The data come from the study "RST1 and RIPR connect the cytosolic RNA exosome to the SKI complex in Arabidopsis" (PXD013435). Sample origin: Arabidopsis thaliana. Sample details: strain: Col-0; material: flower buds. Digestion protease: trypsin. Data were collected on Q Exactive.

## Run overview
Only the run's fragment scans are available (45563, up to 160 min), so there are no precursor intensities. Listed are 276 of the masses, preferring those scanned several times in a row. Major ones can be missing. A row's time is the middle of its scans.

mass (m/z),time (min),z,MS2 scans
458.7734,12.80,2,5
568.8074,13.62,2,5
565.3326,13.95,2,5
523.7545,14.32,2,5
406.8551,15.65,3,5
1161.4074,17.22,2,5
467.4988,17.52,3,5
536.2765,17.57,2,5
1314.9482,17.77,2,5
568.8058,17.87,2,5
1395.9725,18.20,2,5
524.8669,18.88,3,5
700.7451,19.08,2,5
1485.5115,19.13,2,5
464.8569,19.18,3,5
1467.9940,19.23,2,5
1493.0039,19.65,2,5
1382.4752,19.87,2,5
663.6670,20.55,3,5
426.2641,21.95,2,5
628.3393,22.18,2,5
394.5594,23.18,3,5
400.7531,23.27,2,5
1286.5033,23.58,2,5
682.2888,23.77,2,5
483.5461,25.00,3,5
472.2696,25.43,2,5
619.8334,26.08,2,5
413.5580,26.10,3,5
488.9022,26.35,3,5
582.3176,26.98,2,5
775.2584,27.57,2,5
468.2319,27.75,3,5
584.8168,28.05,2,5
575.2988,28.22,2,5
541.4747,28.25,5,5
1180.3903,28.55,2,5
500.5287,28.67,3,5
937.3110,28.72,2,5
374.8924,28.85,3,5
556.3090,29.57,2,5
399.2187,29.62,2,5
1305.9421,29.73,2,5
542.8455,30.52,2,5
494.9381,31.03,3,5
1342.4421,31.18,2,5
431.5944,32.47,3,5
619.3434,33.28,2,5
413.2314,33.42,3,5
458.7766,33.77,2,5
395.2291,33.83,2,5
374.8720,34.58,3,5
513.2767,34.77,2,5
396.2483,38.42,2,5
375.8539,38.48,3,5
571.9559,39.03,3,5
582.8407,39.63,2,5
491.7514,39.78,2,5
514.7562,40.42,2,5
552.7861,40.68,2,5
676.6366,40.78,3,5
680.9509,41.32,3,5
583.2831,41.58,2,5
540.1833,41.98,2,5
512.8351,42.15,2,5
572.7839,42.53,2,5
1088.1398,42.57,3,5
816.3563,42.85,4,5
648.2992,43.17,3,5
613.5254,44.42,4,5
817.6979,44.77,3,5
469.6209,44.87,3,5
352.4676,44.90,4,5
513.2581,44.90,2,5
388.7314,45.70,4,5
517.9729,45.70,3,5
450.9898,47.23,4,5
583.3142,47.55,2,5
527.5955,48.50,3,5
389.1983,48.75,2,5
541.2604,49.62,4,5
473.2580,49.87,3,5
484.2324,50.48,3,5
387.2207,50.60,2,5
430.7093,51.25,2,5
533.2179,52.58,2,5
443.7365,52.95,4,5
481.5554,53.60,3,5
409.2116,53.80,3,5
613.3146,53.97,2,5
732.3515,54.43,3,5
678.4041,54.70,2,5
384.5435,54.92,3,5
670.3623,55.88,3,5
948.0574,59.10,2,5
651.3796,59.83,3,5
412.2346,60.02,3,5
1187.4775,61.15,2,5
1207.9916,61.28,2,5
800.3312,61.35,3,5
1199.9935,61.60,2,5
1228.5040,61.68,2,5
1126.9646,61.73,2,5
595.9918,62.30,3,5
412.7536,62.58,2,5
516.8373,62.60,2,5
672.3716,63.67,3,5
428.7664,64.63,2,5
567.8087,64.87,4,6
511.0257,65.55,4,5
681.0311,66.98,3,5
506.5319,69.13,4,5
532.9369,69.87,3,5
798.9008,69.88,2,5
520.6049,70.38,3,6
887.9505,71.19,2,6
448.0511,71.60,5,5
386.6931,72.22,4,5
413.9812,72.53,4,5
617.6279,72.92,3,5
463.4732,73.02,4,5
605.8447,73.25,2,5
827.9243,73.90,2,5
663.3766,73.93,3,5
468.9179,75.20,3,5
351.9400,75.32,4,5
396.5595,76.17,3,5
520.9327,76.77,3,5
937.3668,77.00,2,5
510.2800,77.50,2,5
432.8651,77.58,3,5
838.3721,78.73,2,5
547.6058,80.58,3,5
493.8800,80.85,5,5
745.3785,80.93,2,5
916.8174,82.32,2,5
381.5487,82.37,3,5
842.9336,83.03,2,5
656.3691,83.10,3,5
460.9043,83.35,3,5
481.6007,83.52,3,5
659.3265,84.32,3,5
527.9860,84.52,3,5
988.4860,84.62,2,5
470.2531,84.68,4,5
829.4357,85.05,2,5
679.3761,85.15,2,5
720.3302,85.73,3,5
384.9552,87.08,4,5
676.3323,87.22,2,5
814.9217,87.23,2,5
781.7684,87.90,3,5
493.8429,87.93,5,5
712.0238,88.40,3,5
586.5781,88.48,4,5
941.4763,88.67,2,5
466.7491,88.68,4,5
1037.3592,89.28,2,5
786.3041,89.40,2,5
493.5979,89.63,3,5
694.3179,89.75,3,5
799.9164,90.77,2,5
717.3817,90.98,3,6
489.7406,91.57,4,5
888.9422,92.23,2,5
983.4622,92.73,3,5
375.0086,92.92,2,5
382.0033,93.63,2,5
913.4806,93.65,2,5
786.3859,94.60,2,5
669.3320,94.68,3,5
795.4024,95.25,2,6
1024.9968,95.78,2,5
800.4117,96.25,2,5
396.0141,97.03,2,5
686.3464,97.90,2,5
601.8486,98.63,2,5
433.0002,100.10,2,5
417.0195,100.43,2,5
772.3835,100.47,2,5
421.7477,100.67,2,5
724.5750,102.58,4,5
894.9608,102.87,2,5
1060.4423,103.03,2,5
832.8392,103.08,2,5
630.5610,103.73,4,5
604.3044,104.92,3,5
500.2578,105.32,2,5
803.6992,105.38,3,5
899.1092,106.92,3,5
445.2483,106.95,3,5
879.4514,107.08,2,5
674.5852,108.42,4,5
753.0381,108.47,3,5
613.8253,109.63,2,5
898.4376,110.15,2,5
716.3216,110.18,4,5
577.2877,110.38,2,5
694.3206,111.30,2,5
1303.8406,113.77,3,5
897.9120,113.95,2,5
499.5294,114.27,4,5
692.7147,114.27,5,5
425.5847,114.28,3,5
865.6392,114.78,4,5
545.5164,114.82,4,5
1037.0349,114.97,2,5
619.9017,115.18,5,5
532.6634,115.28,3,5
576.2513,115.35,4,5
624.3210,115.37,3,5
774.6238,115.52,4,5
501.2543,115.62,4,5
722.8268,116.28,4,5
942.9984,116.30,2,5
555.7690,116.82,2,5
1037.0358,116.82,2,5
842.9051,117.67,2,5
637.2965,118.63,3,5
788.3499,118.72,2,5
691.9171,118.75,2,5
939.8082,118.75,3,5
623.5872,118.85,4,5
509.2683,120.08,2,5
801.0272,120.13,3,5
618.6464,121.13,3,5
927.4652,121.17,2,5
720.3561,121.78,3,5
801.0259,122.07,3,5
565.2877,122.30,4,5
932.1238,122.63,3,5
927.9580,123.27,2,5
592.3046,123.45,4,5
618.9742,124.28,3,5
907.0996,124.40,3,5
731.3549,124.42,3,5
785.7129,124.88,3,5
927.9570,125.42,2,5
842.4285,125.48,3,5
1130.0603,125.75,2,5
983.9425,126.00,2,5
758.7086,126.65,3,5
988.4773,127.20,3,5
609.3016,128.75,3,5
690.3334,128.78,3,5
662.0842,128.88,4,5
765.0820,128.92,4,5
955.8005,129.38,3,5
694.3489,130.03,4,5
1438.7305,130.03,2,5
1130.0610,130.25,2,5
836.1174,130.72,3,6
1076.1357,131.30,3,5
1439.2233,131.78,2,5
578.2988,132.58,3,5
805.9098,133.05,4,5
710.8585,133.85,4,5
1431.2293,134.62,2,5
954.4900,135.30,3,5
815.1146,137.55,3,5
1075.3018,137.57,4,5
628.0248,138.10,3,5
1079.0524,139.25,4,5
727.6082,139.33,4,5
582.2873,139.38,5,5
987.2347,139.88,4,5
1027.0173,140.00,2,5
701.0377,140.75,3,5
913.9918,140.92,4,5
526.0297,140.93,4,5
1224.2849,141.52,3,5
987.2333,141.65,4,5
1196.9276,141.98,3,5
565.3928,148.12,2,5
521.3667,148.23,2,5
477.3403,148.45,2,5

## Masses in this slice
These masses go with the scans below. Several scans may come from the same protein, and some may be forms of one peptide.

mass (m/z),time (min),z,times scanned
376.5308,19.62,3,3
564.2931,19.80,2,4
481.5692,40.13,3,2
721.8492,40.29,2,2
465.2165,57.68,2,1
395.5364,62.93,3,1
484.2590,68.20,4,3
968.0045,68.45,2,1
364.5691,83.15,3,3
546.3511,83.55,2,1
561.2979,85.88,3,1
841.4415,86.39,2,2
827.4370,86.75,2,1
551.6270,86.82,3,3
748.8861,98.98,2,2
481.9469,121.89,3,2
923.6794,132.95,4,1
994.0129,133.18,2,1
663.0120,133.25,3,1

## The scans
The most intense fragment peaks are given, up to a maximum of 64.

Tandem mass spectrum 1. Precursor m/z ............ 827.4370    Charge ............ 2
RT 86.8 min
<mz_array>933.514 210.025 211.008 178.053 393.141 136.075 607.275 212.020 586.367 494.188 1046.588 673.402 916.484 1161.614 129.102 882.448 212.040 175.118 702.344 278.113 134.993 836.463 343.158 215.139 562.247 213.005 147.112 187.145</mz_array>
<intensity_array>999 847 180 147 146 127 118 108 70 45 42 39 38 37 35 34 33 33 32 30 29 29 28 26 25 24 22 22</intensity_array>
Call: LTYNDIPYSPSVKR selected as M+1 (confidence 0.99)
Source protein: ABC transporter G family member 26 (ABCG26, Q9LK50)
Annotated peaks:
y1 175.118
y5 586.367
y6 673.402
y7 836.463
y8 933.514
y9 1046.588
y10 1161.614
b2 215.139
b5 607.275
y8-NH3 916.484
b6-H2O 702.344
a2 187.145
int(YN) 278.113
int(NDI) 343.158
int(YND) 393.141
int(TYND) 494.188
imm Y 136.075

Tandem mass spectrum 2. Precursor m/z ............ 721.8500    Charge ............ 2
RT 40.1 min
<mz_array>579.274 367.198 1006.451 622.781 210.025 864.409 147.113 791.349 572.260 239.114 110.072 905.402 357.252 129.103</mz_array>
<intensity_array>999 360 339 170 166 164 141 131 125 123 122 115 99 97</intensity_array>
Call: VVTHTNPDPDGYK (confidence 0.99)
Source protein: ABC transporter G family member 26 (ABCG26, Q9LK50)
Annotated peaks:
y1 147.113
y3 367.198
y5 579.274
y7 791.349
y8 905.402
y9 1006.451
y10++ 572.260
y11++ 622.781
b8 864.409
y1-H2O 129.103
int(TH) 239.114
imm H 110.072

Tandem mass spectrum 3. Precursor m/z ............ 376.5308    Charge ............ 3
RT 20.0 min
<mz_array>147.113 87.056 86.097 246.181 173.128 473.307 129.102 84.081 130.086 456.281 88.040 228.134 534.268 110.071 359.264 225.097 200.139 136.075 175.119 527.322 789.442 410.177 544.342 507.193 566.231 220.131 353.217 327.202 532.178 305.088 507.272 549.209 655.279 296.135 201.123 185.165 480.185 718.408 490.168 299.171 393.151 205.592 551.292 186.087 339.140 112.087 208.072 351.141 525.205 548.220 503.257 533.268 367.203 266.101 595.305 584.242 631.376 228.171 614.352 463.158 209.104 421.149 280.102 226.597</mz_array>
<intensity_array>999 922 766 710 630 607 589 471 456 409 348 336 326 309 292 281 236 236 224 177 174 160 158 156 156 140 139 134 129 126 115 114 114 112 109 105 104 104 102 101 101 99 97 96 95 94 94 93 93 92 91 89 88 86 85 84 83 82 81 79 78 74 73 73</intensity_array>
Call: NSHASSANLVK (confidence 0.99)
Source protein: ABC transporter G family member 26 (ABCG26, Q9LK50)
Annotated peaks:
y1 147.113
y2 246.181
y3 359.264
y4 473.307
y5 544.342
y6 631.376
y7 718.408
y8 789.442
y10++ 507.272
b3 339.140
b4 410.177
b4++ 205.592
b6 584.242
b7 655.279
y1-H2O 129.102
y1-NH3 130.086
y2-H2O 228.171
y4-NH3 456.281
y5-NH3 527.322
y6-NH3 614.352
b4-NH3 393.151
b5-NH3 480.185
b6-H2O 566.231
a1 87.056
int(AN) 186.087
int(NL-CO) 200.139
int(HA) 209.104
int(SH) 225.097
int(NL) 228.134
int(SHA) 296.135
int(ANL) 299.171
int(NLV) 327.202
imm K-NH3 84.081
imm L/I 86.097
imm H 110.071

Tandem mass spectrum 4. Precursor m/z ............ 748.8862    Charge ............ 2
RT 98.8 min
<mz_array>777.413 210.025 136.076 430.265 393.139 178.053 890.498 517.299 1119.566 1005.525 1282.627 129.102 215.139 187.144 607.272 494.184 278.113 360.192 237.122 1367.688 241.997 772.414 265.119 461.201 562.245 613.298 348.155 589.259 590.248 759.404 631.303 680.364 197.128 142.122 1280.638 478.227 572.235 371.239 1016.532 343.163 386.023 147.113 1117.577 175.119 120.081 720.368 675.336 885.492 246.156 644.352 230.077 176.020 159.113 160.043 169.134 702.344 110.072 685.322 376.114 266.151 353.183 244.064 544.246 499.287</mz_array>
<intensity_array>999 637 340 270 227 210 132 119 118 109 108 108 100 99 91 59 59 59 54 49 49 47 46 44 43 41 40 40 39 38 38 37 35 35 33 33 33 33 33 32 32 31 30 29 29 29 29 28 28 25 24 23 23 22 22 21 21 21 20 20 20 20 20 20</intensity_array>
Call: LTYNDIPYSPSVK (confidence 0.99)
Source protein: ABC transporter G family member 26 (ABCG26, Q9LK50)
Annotated peaks:
y1 147.113
y4 430.265
y5 517.299
y6 680.364
y7 777.413
y8 890.498
y9 1005.525
y10 1119.566
y11 1282.627
b2 215.139
b5 607.272
y1-H2O 129.102
y5-H2O 499.287
y7-H2O 759.404
b2-H2O 197.128
b3-H2O 360.192
b5-H2O 589.259
b5-NH3 590.248
b6-H2O 702.344
a2 187.144
int(ND) 230.077
int(TY-CO) 237.122
int(TY) 265.119
int(YN) 278.113
int(NDI) 343.163
int(PYS) 348.155
int(YND) 393.139
int(TYND) 494.184
imm Y 136.076

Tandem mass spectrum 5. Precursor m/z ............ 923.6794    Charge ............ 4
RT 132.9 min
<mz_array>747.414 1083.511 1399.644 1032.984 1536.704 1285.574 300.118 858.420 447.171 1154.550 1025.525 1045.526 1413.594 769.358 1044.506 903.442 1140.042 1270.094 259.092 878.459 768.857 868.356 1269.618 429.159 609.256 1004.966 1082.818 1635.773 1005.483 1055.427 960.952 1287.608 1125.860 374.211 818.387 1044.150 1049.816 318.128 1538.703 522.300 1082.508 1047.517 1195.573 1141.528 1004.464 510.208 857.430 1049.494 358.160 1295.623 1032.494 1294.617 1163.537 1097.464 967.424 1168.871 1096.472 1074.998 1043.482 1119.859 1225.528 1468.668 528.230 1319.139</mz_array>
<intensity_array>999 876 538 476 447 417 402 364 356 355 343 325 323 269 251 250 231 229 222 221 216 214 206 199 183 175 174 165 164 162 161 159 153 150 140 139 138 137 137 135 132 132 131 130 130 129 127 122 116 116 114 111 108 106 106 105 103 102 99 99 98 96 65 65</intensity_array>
Call: STEEVEENHVMQITGSN[+0.9840]GIVHNMEFMPQAYLR (confidence 0.98)
Source protein: ABC transporter G family member 26 (ABCG26, Q9LK50)
Annotated peaks:
y4 522.300
y6 747.414
y6++ 374.211
y7 878.459
y8 1025.525
y9 1154.550
y11 1399.644
y12 1536.704
y12++ 768.857
y13 1635.773
y13++ 818.387
y15++ 903.442
y16++ 960.952
y17++ 1004.464
y18++ 1032.984
y19++ 1083.511
y20++ 1140.042
y23++ 1319.139
y27+++ 1049.494
y28+++ 1082.508
b3 318.128
b4 447.171
b9 1055.427
b12 1413.594
y19-NH3++ 1074.998
y21-NH3++ 1195.573
b3-H2O 300.118
b4-H2O 429.159
b5-H2O 528.230
int(EE) 259.092
int(EEV) 358.160
y12++ 13C 769.358
y17++ 13C 1004.966

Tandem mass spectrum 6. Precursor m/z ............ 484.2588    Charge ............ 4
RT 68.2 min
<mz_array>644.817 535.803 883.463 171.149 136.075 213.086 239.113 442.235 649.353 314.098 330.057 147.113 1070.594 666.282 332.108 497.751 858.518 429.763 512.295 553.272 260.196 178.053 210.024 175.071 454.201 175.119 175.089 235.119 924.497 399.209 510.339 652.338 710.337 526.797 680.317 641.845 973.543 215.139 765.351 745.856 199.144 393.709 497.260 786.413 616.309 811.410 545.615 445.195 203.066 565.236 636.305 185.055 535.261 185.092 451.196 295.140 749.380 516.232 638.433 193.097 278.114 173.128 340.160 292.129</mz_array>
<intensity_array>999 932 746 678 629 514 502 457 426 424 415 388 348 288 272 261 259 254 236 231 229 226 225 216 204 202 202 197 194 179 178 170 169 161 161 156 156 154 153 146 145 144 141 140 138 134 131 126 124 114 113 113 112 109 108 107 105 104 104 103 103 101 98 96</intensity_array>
Compared with scan 2, this peptide measures about 491.32 Da heavier. Recurring here: scan 2's y1. Shifted by that mass: scan 2's y3 to 858.518 (y7 here), y5 to 1070.594 (y9 here).
Call: VVTHTNPDPDGYKHILK (confidence 0.99)
Source protein: ABC transporter G family member 26 (ABCG26, Q9LK50)
Annotated peaks:
y1 147.113
y2 260.196
y4 510.339
y5 638.433
y7 858.518
y7++ 429.763
y8 973.543
y9 1070.594
y9++ 535.803
y11++ 641.845
y14+++ 545.615
b2 199.144
b6 652.338
y9-H2O++ 526.797
a2 171.149
int(THT) 340.160
int(THTN) 454.201
imm Y 136.075
Likely co-fragmented peptide: DSEIAMGGYQPHHLSHR (4+), giving y1 175.119, b2 203.066, b3 332.108, y3 399.209, b4 445.195, y4 512.295, b5 516.232, y5 649.353, y6 786.413, y7 883.463

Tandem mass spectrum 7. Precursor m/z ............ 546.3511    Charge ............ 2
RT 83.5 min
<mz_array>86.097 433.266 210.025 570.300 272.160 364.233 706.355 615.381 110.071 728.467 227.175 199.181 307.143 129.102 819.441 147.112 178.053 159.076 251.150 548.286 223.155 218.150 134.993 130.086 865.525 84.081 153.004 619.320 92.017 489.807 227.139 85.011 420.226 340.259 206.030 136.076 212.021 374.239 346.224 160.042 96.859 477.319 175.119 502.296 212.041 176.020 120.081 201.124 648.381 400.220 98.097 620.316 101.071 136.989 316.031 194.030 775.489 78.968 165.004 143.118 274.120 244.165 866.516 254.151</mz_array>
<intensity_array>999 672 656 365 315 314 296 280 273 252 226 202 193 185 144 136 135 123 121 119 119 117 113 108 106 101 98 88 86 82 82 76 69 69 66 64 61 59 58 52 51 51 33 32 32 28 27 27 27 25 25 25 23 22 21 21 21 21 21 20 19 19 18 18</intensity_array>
Call: LLHILQGVAK (confidence 0.99)
Source protein: ABC transporter G family member 26 (ABCG26, Q9LK50)
Annotated peaks:
y1 147.112
y2 218.150
y4 374.239
y5 502.296
y6 615.381
y7 728.467
y8 865.525
y8++ 433.266
y9++ 489.807
b2 227.175
b3 364.233
b4 477.319
y1-H2O 129.102
y1-NH3 130.086
y2-NH3 201.124
b3-H2O 346.224
a2 199.181
int(LH-CO) 223.155
int(LH) 251.150
imm K-NH3 84.081
imm L/I 86.097
imm Q 101.071
imm H 110.071
Likely co-fragmented peptide: TGLLSAGALC[+57.0215]K (2+), giving b2 159.076, b3 272.160, y2 307.143, y3 420.226, y5 548.286, y6 619.320, y7 706.355, y8 819.441

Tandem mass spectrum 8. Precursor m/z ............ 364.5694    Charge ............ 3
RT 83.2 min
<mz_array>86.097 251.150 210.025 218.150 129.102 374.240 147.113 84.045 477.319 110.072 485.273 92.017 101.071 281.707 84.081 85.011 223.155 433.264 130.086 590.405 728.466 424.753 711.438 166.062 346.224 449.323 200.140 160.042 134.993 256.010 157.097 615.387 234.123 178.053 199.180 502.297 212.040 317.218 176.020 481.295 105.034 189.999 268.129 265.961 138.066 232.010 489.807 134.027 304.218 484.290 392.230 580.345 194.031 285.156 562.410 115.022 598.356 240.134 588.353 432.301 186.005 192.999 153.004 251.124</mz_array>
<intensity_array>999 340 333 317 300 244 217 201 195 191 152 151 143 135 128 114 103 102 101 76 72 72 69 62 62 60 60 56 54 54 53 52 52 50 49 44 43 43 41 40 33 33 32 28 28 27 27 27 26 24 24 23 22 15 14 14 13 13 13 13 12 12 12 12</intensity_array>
The same neutral mass as scan 7, in a different charge state and at about the same time. Shared peaks include scan 7's y1, y2, y4, y5, y6, y7, y8++ and y9++.
Call: LLHILQGVAK (confidence 0.99)
Source protein: ABC transporter G family member 26 (ABCG26, Q9LK50)
Annotated peaks:
y1 147.113
y2 218.150
y3 317.218
y4 374.240
y5 502.297
y6 615.387
y7 728.466
y8++ 433.264
y9++ 489.807
b4 477.319
b5 590.405
y1-H2O 129.102
y1-NH3 130.086
y2-H2O 200.140
y5-NH3 485.273
y6-NH3 598.356
y7-NH3 711.438
y8-NH3++ 424.753
y9-NH3++ 481.295
b3-H2O 346.224
a2 199.180
a4 449.323
a5 562.410
int(GV) 157.097
int(LH-CO) 223.155
int(LH) 251.150
int(QGV) 285.156
imm Q-NH3 84.045
imm K-NH3 84.081
imm L/I 86.097
imm Q 101.071
imm H 110.072

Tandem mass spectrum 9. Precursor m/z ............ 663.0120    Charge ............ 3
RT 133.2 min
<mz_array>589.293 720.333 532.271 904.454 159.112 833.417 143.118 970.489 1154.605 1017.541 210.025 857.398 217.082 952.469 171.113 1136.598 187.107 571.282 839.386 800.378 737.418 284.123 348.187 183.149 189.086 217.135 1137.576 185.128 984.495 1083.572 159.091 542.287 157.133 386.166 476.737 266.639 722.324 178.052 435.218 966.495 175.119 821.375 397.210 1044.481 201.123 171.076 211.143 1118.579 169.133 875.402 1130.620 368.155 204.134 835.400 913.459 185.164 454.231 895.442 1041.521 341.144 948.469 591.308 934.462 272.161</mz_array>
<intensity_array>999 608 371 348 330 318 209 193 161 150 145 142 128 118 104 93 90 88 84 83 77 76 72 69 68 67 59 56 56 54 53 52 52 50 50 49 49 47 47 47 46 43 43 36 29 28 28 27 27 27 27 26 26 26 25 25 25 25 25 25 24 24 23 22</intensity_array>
Call: GITGSTGPGEILALMGPSGSGK (confidence 0.99)
Source protein: ABC transporter G family member 26 (ABCG26, Q9LK50)
Annotated peaks:
y2 204.134
y4 348.187
y5 435.218
y6 532.271
y6++ 266.639
y7 589.293
y8 720.333
y9 833.417
y10 904.454
y11 1017.541
y12 1130.620
b2 171.113
b3 272.161
b10 857.398
b11 970.489
b12 1083.572
b13 1154.605
y2-NH3 187.107
y7-H2O 571.282
b10-H2O 839.386
b11-H2O 952.469
b13-H2O 1136.598
a2 143.118
int(LA-CO) 157.133
int(ST-H2O) 171.076
int(LA) 185.128
int(ST) 189.086
int(PGE) 284.123
int(GPGE) 341.144
int(PSGSG) 386.166
int(PGEI) 397.210

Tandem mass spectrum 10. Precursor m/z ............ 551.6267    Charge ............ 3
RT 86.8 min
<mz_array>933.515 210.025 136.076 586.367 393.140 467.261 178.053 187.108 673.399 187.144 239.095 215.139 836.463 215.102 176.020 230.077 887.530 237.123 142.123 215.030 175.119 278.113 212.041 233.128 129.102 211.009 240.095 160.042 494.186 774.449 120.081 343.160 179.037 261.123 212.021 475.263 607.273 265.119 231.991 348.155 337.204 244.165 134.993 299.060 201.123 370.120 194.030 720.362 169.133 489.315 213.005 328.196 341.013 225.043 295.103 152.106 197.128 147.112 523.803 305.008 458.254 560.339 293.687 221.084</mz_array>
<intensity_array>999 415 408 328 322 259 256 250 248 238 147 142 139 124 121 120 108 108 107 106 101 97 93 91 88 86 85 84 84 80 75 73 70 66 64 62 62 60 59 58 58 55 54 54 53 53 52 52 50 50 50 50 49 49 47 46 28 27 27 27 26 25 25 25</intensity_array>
Relative to scan 4, this peptide measures about 156.10 Da heavier. Shared peaks include scan 4's b2 and b5. Shifted by that mass: scan 4's y4 to 586.367 (y5 here), y5 to 673.399 (y6 here), y6 to 836.463 (y7 here), y7 to 933.515 (y8 here).
Call: LTYNDIPYSPSVKR (confidence 0.99)
Source protein: ABC transporter G family member 26 (ABCG26, Q9LK50)
Annotated peaks:
y1 175.119
y4 489.315
y5 586.367
y5++ 293.687
y6 673.399
y6++ 337.204
y7 836.463
y8 933.515
y8++ 467.261
y9++ 523.803
b2 215.139
b5 607.273
b6 720.362
y6-H2O++ 328.196
y8-H2O++ 458.254
b2-H2O 197.128
a2 187.144
int(SV) 187.108
int(ND) 230.077
int(PY-CO) 233.128
int(TY-CO) 237.123
int(PY) 261.123
int(TY) 265.119
int(YN) 278.113
int(NDI) 343.160
int(PYS) 348.155
int(YND) 393.140
int(TYND) 494.186
imm Y 136.076

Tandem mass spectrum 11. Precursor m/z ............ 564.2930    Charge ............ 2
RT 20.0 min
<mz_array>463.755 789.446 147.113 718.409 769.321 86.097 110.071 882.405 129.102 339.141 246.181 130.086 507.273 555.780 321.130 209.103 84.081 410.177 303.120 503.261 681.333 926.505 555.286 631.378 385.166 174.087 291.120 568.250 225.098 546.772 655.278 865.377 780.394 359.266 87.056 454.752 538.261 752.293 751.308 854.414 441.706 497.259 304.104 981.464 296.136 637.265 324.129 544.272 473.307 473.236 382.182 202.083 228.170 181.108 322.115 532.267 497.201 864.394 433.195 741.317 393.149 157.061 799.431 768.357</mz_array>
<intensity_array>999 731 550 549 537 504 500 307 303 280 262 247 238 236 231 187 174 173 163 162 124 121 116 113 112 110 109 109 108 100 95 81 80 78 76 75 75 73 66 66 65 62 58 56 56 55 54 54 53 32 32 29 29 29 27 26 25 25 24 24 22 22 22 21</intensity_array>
The same neutral mass as scan 3, in a different charge state and at about the same time. Recurring here: that scan's y1, y2, y3, y4, y6, y7, y8 and y10++.
Call: NSHASSANLVK (confidence 0.99)
Source protein: ABC transporter G family member 26 (ABCG26, Q9LK50)
Annotated peaks:
y1 147.113
y2 246.181
y3 359.266
y4 473.307
y6 631.378
y7 718.409
y8 789.446
y9 926.505
y9++ 463.755
y10++ 507.273
b2 202.083
b3 339.141
b4 410.177
b7 655.278
b8 769.321
b8++ 385.166
b9 882.405
b9++ 441.706
y1-H2O 129.102
y1-NH3 130.086
y2-H2O 228.170
y9-H2O++ 454.752
b3-H2O 321.130
b3-NH3 322.115
b4-NH3 393.149
b7-H2O 637.265
b8-H2O 751.308
b8-NH3 752.293
b9-H2O 864.394
b9-NH3 865.377
b9-NH3++ 433.195
a1 87.056
a2 174.087
a4 382.182
a9 854.414
parent-H2O++ 555.286
parent-NH3++ 555.780
int(HA-CO) 181.108
int(HA) 209.103
int(SH) 225.098
int(SHA) 296.136
imm K-NH3 84.081
imm L/I 86.097
imm H 110.071

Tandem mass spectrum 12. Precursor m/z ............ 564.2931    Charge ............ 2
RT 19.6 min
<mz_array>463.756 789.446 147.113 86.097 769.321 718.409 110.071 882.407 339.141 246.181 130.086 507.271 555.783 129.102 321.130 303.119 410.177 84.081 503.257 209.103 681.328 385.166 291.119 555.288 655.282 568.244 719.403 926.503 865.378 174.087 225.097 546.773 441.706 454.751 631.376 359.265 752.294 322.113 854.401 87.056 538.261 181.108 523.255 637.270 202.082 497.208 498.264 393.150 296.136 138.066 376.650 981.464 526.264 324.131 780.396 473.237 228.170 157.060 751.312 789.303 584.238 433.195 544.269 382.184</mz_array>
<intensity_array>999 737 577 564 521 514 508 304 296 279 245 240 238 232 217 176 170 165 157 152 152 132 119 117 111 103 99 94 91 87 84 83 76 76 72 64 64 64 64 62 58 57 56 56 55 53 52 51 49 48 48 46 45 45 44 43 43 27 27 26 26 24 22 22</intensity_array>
The same precursor as scan 11 and at about the same time. Recurring here: that scan's y2, y3, y6, y7, y8, y9, y9++ and y10++.
Call: NSHASSANLVK (confidence 0.99)
Source protein: ABC transporter G family member 26 (ABCG26, Q9LK50)
Annotated peaks:
y1 147.113
y2 246.181
y3 359.265
y6 631.376
y7 718.409
y8 789.446
y9 926.503
y9++ 463.756
y10++ 507.271
b2 202.082
b3 339.141
b4 410.177
b5 497.208
b6 584.238
b7 655.282
b8 769.321
b8++ 385.166
b9 882.407
b9++ 441.706
b10 981.464
y1-H2O 129.102
y1-NH3 130.086
y2-H2O 228.170
y9-H2O++ 454.751
y10-H2O++ 498.264
b3-H2O 321.130
b3-NH3 322.113
b4-NH3 393.150
b7-H2O 637.270
b8-H2O 751.312
b8-NH3 752.294
b8-NH3++ 376.650
b9-NH3 865.378
b9-NH3++ 433.195
a1 87.056
a2 174.087
a4 382.184
parent-H2O++ 555.288
parent-NH3++ 555.783
int(HA-CO) 181.108
int(HA) 209.103
int(SH) 225.097
int(SHA) 296.136
imm K-NH3 84.081
imm L/I 86.097
imm H 110.071

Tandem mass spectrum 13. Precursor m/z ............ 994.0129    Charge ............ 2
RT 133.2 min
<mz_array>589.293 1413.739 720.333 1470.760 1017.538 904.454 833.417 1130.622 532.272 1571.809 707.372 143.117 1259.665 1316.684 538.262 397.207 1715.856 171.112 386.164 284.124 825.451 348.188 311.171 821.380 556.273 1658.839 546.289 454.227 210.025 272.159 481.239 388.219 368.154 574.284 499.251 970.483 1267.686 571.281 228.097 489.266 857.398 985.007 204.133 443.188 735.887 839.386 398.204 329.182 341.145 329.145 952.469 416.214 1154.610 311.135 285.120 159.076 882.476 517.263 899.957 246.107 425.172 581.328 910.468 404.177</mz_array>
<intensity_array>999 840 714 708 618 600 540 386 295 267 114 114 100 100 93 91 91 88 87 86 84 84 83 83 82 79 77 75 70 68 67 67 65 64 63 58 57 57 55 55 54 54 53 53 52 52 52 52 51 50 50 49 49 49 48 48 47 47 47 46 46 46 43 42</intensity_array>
Same neutral mass as scan 9, at another charge and at about the same time. The peaks in common include scan 9's y4, y6, y7, y8, y9, y10, y11 and y12.
Call: GITGSTGPGEILALMGPSGSGK (confidence 0.99)
Source protein: ABC transporter G family member 26 (ABCG26, Q9LK50)
Annotated peaks:
y2 204.133
y4 348.188
y6 532.272
y7 589.293
y8 720.333
y9 833.417
y10 904.454
y11 1017.538
y12 1130.622
y13 1259.665
y14 1316.684
y15 1413.739
y15++ 707.372
y16 1470.760
y16++ 735.887
y17 1571.809
y18 1658.839
y19 1715.856
b2 171.112
b3 272.159
b4 329.182
b5 416.214
b6 517.263
b7 574.284
b10 857.398
b11 970.483
b13 1154.610
b14 1267.686
y7-H2O 571.281
y20-H2O++ 899.957
b4-H2O 311.171
b5-H2O 398.204
b6-H2O 499.251
b7-H2O 556.273
b10-H2O 839.386
b11-H2O 952.469
a2 143.117
a5 388.219
a6 489.266
a7 546.289
parent-H2O++ 985.007
int(TG) 159.076
int(TGS-H2O) 228.097
int(TGS) 246.107
int(PGE) 284.124
int(PSGS) 329.145
int(GPGE) 341.145
int(PSGSG) 386.164
int(PGEI) 397.207
int(PGEILA) 581.328

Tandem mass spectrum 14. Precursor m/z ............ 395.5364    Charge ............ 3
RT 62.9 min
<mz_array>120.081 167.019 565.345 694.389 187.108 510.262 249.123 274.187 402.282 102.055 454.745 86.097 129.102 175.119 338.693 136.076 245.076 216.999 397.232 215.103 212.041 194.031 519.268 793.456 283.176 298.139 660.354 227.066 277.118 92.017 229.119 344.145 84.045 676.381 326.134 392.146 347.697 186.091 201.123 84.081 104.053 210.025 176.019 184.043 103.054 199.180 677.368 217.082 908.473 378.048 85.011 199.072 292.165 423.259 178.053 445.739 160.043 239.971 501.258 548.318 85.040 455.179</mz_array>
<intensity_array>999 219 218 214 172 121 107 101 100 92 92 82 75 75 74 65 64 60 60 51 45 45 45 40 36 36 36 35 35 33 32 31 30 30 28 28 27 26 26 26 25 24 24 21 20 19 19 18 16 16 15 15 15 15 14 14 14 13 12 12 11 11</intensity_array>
Call: FEDVEYKVR (confidence 0.99)
Source protein: ABC transporter G family member 26 (ABCG26, Q9LK50)
Annotated peaks:
y1 175.119
y2 274.187
y3 402.282
y4 565.345
y4++ 283.176
y5 694.389
y5++ 347.697
y6 793.456
y6++ 397.232
y7++ 454.745
y8++ 519.268
b2 277.118
b3 392.146
y4-NH3 548.318
y5-H2O 676.381
y5-H2O++ 338.693
y7-H2O++ 445.739
y8-H2O++ 510.262
a2 249.123
int(DV-CO) 187.108
int(VE-CO) 201.123
int(DV) 215.103
int(ED-CO) 217.082
int(ED-H2O) 227.066
int(VE) 229.119
int(ED) 245.076
int(YK) 292.165
int(EDV-H2O) 326.134
int(EDV) 344.145
imm E-H2O 84.045
imm K-NH3 84.081
imm E 102.055
imm F 120.081
imm Y 136.076

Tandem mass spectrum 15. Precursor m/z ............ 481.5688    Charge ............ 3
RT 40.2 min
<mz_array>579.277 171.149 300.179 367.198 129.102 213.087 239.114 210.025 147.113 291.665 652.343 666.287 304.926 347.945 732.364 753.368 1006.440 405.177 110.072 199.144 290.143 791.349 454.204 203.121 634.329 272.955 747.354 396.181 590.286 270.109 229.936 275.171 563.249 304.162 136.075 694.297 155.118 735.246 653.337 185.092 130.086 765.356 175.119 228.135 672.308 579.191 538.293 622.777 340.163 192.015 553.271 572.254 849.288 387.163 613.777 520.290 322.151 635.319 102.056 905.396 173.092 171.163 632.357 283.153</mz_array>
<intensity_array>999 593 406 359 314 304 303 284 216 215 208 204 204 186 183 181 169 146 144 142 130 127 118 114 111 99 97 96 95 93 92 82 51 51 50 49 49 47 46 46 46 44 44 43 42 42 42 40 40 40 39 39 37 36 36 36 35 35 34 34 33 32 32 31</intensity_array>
Same neutral mass as scan 2, at another charge and at about the same time. The peaks in common include that scan's y1, y3, y5, y7, y8, y9, y10++ and y11++.
Call: VVTHTNPDPDGYK (confidence 0.99)
Source protein: ABC transporter G family member 26 (ABCG26, Q9LK50)
Annotated peaks:
y1 147.113
y3 367.198
y5 579.277
y5++ 290.143
y6 694.297
y7 791.349
y7++ 396.181
y8 905.396
y9 1006.440
y10++ 572.254
y11++ 622.777
y12++ 672.308
b2 199.144
b5 538.293
b6 652.343
y1-H2O 129.102
y1-NH3 130.086
y10-H2O++ 563.249
y11-H2O++ 613.777
b5-H2O 520.290
b6-H2O 634.329
b6-NH3 635.319
b7-NH3 732.364
a2 171.149
int(PD-CO) 185.092
int(PD) 213.087
int(TH) 239.114
int(PDG) 270.109
int(THT-H2O) 322.151
int(THT) 340.163
int(THTN) 454.204
imm H 110.072
imm Y 136.075

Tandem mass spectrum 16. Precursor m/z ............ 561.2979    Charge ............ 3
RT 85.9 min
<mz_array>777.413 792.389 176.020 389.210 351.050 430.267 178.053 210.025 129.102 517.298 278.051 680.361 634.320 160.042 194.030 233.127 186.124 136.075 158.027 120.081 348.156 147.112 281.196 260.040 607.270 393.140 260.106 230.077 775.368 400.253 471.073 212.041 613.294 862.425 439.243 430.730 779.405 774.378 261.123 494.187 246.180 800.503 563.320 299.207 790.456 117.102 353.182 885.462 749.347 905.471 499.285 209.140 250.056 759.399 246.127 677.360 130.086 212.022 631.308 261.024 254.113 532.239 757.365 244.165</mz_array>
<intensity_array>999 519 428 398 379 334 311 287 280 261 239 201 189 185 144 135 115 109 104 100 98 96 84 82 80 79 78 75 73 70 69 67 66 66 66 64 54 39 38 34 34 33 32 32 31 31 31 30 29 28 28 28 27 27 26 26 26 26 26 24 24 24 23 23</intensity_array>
Relative to scan 4, this peptide measures about 185.11 Da heavier. Recurring here: that scan's y1, y4, y5, y6 and y7. Moved by the same mass: scan 4's b2 to 400.253 (b4 here), b5 to 792.389 (b7 here).
Call: GKLTYNDIPYSPSVK (confidence 0.99)
Source protein: ABC transporter G family member 26 (ABCG26, Q9LK50)
Annotated peaks:
y1 147.112
y2 246.180
y4 430.267
y5 517.298
y6 680.361
y7 777.413
y7++ 389.210
b2 186.124
b3 299.207
b4 400.253
b5 563.320
b6 677.360
b7 792.389
b8 905.471
y1-H2O 129.102
y1-NH3 130.086
y5-H2O 499.285
y7-H2O 759.399
b3-H2O 281.196
b7-H2O 774.378
b7-NH3 775.368
int(ND) 230.077
int(PY-CO) 233.127
int(PY) 261.123
int(PYS) 348.156
int(YND) 393.140
int(TYND) 494.187
int(PYSPS) 532.239
int(PYSPSV) 631.308
imm Y 136.075

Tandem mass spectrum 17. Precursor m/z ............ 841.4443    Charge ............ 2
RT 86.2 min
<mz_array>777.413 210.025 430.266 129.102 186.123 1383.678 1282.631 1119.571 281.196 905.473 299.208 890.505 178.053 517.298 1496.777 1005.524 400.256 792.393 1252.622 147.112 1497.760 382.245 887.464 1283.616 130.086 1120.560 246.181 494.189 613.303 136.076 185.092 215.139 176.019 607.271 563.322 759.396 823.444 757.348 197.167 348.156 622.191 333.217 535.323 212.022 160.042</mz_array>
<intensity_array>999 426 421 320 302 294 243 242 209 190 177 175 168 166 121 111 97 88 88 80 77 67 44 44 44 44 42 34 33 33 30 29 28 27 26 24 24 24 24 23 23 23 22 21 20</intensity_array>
Same neutral mass as scan 16, in a different charge state and at about the same time. Recurring here: that scan's b5, b7, b8, y1, y2, y4, y5 and y7.
Call: GKLTYNDIPYSPSVK (confidence 0.99)
Source protein: ABC transporter G family member 26 (ABCG26, Q9LK50)
Annotated peaks:
y1 147.112
y2 246.181
y3 333.217
y4 430.266
y5 517.298
y7 777.413
y8 890.505
y9 1005.524
y10 1119.571
y11 1282.631
y12 1383.678
y13 1496.777
b2 186.123
b3 299.208
b4 400.256
b5 563.322
b7 792.393
b8 905.473
b11 1252.622
y1-H2O 129.102
y1-NH3 130.086
y7-H2O 759.396
b3-H2O 281.196
b4-H2O 382.245
b8-H2O 887.464
a5 535.323
int(SP) 185.092
int(LT) 215.139
int(PYS) 348.156
int(TYND) 494.189
imm Y 136.076

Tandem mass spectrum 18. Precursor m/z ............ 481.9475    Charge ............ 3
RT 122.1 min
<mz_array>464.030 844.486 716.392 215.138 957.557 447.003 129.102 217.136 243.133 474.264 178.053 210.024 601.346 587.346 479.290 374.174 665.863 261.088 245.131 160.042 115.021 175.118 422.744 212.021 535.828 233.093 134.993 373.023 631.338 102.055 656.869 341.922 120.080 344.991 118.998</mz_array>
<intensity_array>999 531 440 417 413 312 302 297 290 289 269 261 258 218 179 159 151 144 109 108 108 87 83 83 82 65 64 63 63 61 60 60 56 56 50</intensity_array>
Call: IEMIIKELGLER (confidence 0.99)
Source protein: ABC transporter G family member 26 (ABCG26, Q9LK50)
Annotated peaks:
y1 175.118
y4 474.264
y5 587.346
y6 716.392
y7 844.486
y7++ 422.744
y8 957.557
y8++ 479.290
y9++ 535.828
y10++ 601.346
y11++ 665.863
b2 243.133
b3 374.174
y11-H2O++ 656.869
a2 215.138
int(MI-CO) 217.136
int(EM-CO) 233.093
int(MI) 245.131
int(EM) 261.088
imm E 102.055

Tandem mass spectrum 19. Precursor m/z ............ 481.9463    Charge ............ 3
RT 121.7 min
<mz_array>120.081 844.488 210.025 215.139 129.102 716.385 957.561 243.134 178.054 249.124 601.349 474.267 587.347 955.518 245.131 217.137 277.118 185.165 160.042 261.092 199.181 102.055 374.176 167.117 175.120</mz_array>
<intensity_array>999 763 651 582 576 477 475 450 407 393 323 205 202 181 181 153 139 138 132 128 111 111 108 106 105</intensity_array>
The same precursor as scan 18 and at about the same time. The peaks in common include that scan's b3, y1, y4, y5, y6, y7, y8 and y10++.
Call: IEMIIKELGLER (confidence 0.99)
Source protein: ABC transporter G family member 26 (ABCG26, Q9LK50)
Annotated peaks:
y1 175.120
y4 474.267
y5 587.347
y6 716.385
y7 844.488
y8 957.561
y10++ 601.349
b2 243.134
b3 374.176
a2 215.139
int(MI-CO) 217.137
int(MI) 245.131
int(EM) 261.092
imm E 102.055

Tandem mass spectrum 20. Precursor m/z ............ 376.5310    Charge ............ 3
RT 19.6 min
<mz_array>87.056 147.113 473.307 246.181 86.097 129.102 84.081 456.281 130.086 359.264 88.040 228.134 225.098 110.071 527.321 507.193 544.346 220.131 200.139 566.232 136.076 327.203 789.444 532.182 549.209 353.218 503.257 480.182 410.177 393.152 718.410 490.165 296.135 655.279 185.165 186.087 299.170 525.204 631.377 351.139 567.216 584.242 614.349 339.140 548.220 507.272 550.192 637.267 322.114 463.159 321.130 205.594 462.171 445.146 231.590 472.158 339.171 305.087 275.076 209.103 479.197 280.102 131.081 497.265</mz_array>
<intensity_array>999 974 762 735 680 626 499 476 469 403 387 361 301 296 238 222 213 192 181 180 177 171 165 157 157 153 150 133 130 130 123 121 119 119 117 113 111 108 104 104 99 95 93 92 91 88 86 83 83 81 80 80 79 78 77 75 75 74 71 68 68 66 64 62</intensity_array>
Same neutral mass as scan 11, in a different charge state and at about the same time. The peaks in common include that scan's y1, y2, y3, y4, y6, y7, y8 and y10++.
Call: NSHASSANLVK (confidence 0.99)
Source protein: ABC transporter G family member 26 (ABCG26, Q9LK50)
Annotated peaks:
y1 147.113
y2 246.181
y3 359.264
y4 473.307
y5 544.346
y6 631.377
y7 718.410
y8 789.444
y10++ 507.272
b3 339.140
b4 410.177
b4++ 205.594
b6 584.242
b7 655.279
y1-H2O 129.102
y1-NH3 130.086
y4-NH3 456.281
y5-NH3 527.321
y6-NH3 614.349
b3-H2O 321.130
b3-NH3 322.114
b4-NH3 393.152
b5-H2O 479.197
b5-NH3 480.182
b6-H2O 566.232
b6-NH3 567.216
b7-H2O 637.267
a1 87.056
int(AN) 186.087
int(NL-CO) 200.139
int(HA) 209.103
int(SH) 225.098
int(NL) 228.134
int(SHA) 296.135
int(ANL) 299.170
int(NLV) 327.203
imm K-NH3 84.081
imm L/I 86.097
imm H 110.071

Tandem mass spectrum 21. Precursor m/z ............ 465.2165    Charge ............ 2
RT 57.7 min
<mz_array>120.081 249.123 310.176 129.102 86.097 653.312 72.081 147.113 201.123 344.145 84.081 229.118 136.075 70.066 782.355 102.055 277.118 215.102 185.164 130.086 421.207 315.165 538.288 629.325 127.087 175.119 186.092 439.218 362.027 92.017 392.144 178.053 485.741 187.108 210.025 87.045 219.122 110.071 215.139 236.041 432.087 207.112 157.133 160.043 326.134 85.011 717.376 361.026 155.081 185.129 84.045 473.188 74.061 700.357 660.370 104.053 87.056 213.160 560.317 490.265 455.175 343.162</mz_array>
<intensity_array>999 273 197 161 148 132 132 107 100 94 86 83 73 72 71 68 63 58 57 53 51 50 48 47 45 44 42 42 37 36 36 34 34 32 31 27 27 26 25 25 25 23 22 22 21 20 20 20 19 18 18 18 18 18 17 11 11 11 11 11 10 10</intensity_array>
Compared with scan 14, the neutral mass is about 255.17 Da lighter. Recurring here: scan 14's b2 and b3. Shifted by that mass: that scan's y3 to 147.113 (y1 here), y4 to 310.176 (y2 here), y5 to 439.218 (y3 here), y6 to 538.288 (y4 here).
Call: FEDVEYK (confidence 0.99)
Source protein: ABC transporter G family member 26 (ABCG26, Q9LK50)
Annotated peaks:
y1 147.113
y2 310.176
y3 439.218
y4 538.288
y5 653.312
y6 782.355
b2 277.118
b3 392.144
y1-H2O 129.102
y1-NH3 130.086
y3-H2O 421.207
a2 249.123
int(DV-CO) 187.108
int(VE-CO) 201.123
int(DV) 215.102
int(VE) 229.118
int(EDV-H2O) 326.134
int(EDV) 344.145
int(EDVE) 473.188
imm V 72.081
imm E-H2O 84.045
imm K-NH3 84.081
imm E 102.055
imm F 120.081
imm Y 136.075

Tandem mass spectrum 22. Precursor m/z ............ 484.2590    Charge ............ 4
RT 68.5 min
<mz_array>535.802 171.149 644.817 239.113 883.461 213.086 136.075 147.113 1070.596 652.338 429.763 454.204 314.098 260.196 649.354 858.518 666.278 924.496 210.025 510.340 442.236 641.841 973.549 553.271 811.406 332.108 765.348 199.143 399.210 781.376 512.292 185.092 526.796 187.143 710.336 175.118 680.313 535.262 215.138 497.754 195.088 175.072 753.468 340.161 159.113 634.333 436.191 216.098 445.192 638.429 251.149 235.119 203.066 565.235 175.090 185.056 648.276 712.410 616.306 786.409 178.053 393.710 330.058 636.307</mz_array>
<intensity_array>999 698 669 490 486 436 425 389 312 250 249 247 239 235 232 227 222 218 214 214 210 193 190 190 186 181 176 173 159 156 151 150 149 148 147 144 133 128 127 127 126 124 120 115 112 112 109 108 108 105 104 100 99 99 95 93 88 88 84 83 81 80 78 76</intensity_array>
Same precursor as scan 6 and at about the same time. The peaks in common include scan 6's y4, y5, y7, y7++, y8, y9, y9++ and y11++.
Call: VVTHTNPDPDGYKHILK (confidence 0.99)
Source protein: ABC transporter G family member 26 (ABCG26, Q9LK50)
Annotated peaks:
y1 147.113
y2 260.196
y3++ 187.143
y4 510.340
y5 638.429
y7 858.518
y7++ 429.763
y8 973.549
y9 1070.596
y9++ 535.802
y11++ 641.841
b2 199.143
b6 652.338
b14++ 781.376
y9-H2O++ 526.796
b6-H2O 634.333
a2 171.149
int(PD-CO) 185.092
int(PD) 213.086
int(TN) 216.098
int(TH) 239.113
int(HI) 251.149
int(THT) 340.161
int(THTN) 454.204
imm Y 136.075
Likely co-fragmented peptide: DSEIAMGGYQPHHLSHR (4+), giving y1 175.118, b2 203.066, b3 332.108, y3 399.210, b4 445.192, y4 512.292, y5 649.354, y6 786.409, y7 883.461

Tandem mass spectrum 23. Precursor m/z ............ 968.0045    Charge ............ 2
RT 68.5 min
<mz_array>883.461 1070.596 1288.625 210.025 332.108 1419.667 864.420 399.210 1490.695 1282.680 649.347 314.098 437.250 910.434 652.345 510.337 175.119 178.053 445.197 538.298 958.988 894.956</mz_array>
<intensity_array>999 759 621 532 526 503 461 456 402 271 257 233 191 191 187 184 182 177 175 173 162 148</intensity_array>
Call: VVTHTNPDPDGYKHILK selected as M+1 (confidence 0.90)
Source protein: ABC transporter G family member 26 (ABCG26, Q9LK50)
Annotated peaks:
y4 510.337
y9 1070.596
y11 1282.680
b4 437.250
b5 538.298
b6 652.345
b8 864.420
parent-NH3++ 958.988

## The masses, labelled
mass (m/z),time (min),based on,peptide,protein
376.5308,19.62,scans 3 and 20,NSHASSANLVK,ABCG26
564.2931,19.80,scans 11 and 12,NSHASSANLVK,ABCG26
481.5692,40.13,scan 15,VVTHTNPDPDGYK,ABCG26
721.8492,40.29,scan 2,VVTHTNPDPDGYK,ABCG26
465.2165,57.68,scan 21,FEDVEYK,ABCG26
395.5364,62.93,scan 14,FEDVEYKVR,ABCG26
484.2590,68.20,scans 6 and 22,VVTHTNPDPDGYKHILK,ABCG26
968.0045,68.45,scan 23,VVTHTNPDPDGYKHILK selected as M+1,ABCG26
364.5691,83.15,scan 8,LLHILQGVAK,ABCG26
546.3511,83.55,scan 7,LLHILQGVAK,ABCG26
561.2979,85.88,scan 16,GKLTYNDIPYSPSVK,ABCG26
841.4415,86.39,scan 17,GKLTYNDIPYSPSVK,ABCG26
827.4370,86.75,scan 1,LTYNDIPYSPSVKR selected as M+1,ABCG26
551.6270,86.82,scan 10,LTYNDIPYSPSVKR,ABCG26
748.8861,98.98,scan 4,LTYNDIPYSPSVK,ABCG26
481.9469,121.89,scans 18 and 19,IEMIIKELGLER,ABCG26
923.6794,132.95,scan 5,STEEVEENHVMQITGSN[+0.9840]GIVHNMEFMPQAYLR,ABCG26
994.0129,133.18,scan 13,GITGSTGPGEILALMGPSGSGK,ABCG26
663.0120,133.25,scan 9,GITGSTGPGEILALMGPSGSGK,ABCG26

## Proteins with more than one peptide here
- Scans 1, 2, 3, 4, 5, 6, 7, 8, 9, 10, 11, 12, 13, 14, 15, 16, 17, 18, 19, 20, 21, 22 and 23: 12 peptides of ABC transporter G family member 26 (ABCG26, Q9LK50). These scans cover residues 6-37, 67-86, 92-130, 147-162, 204-215 and 267-276 of its 685 residues.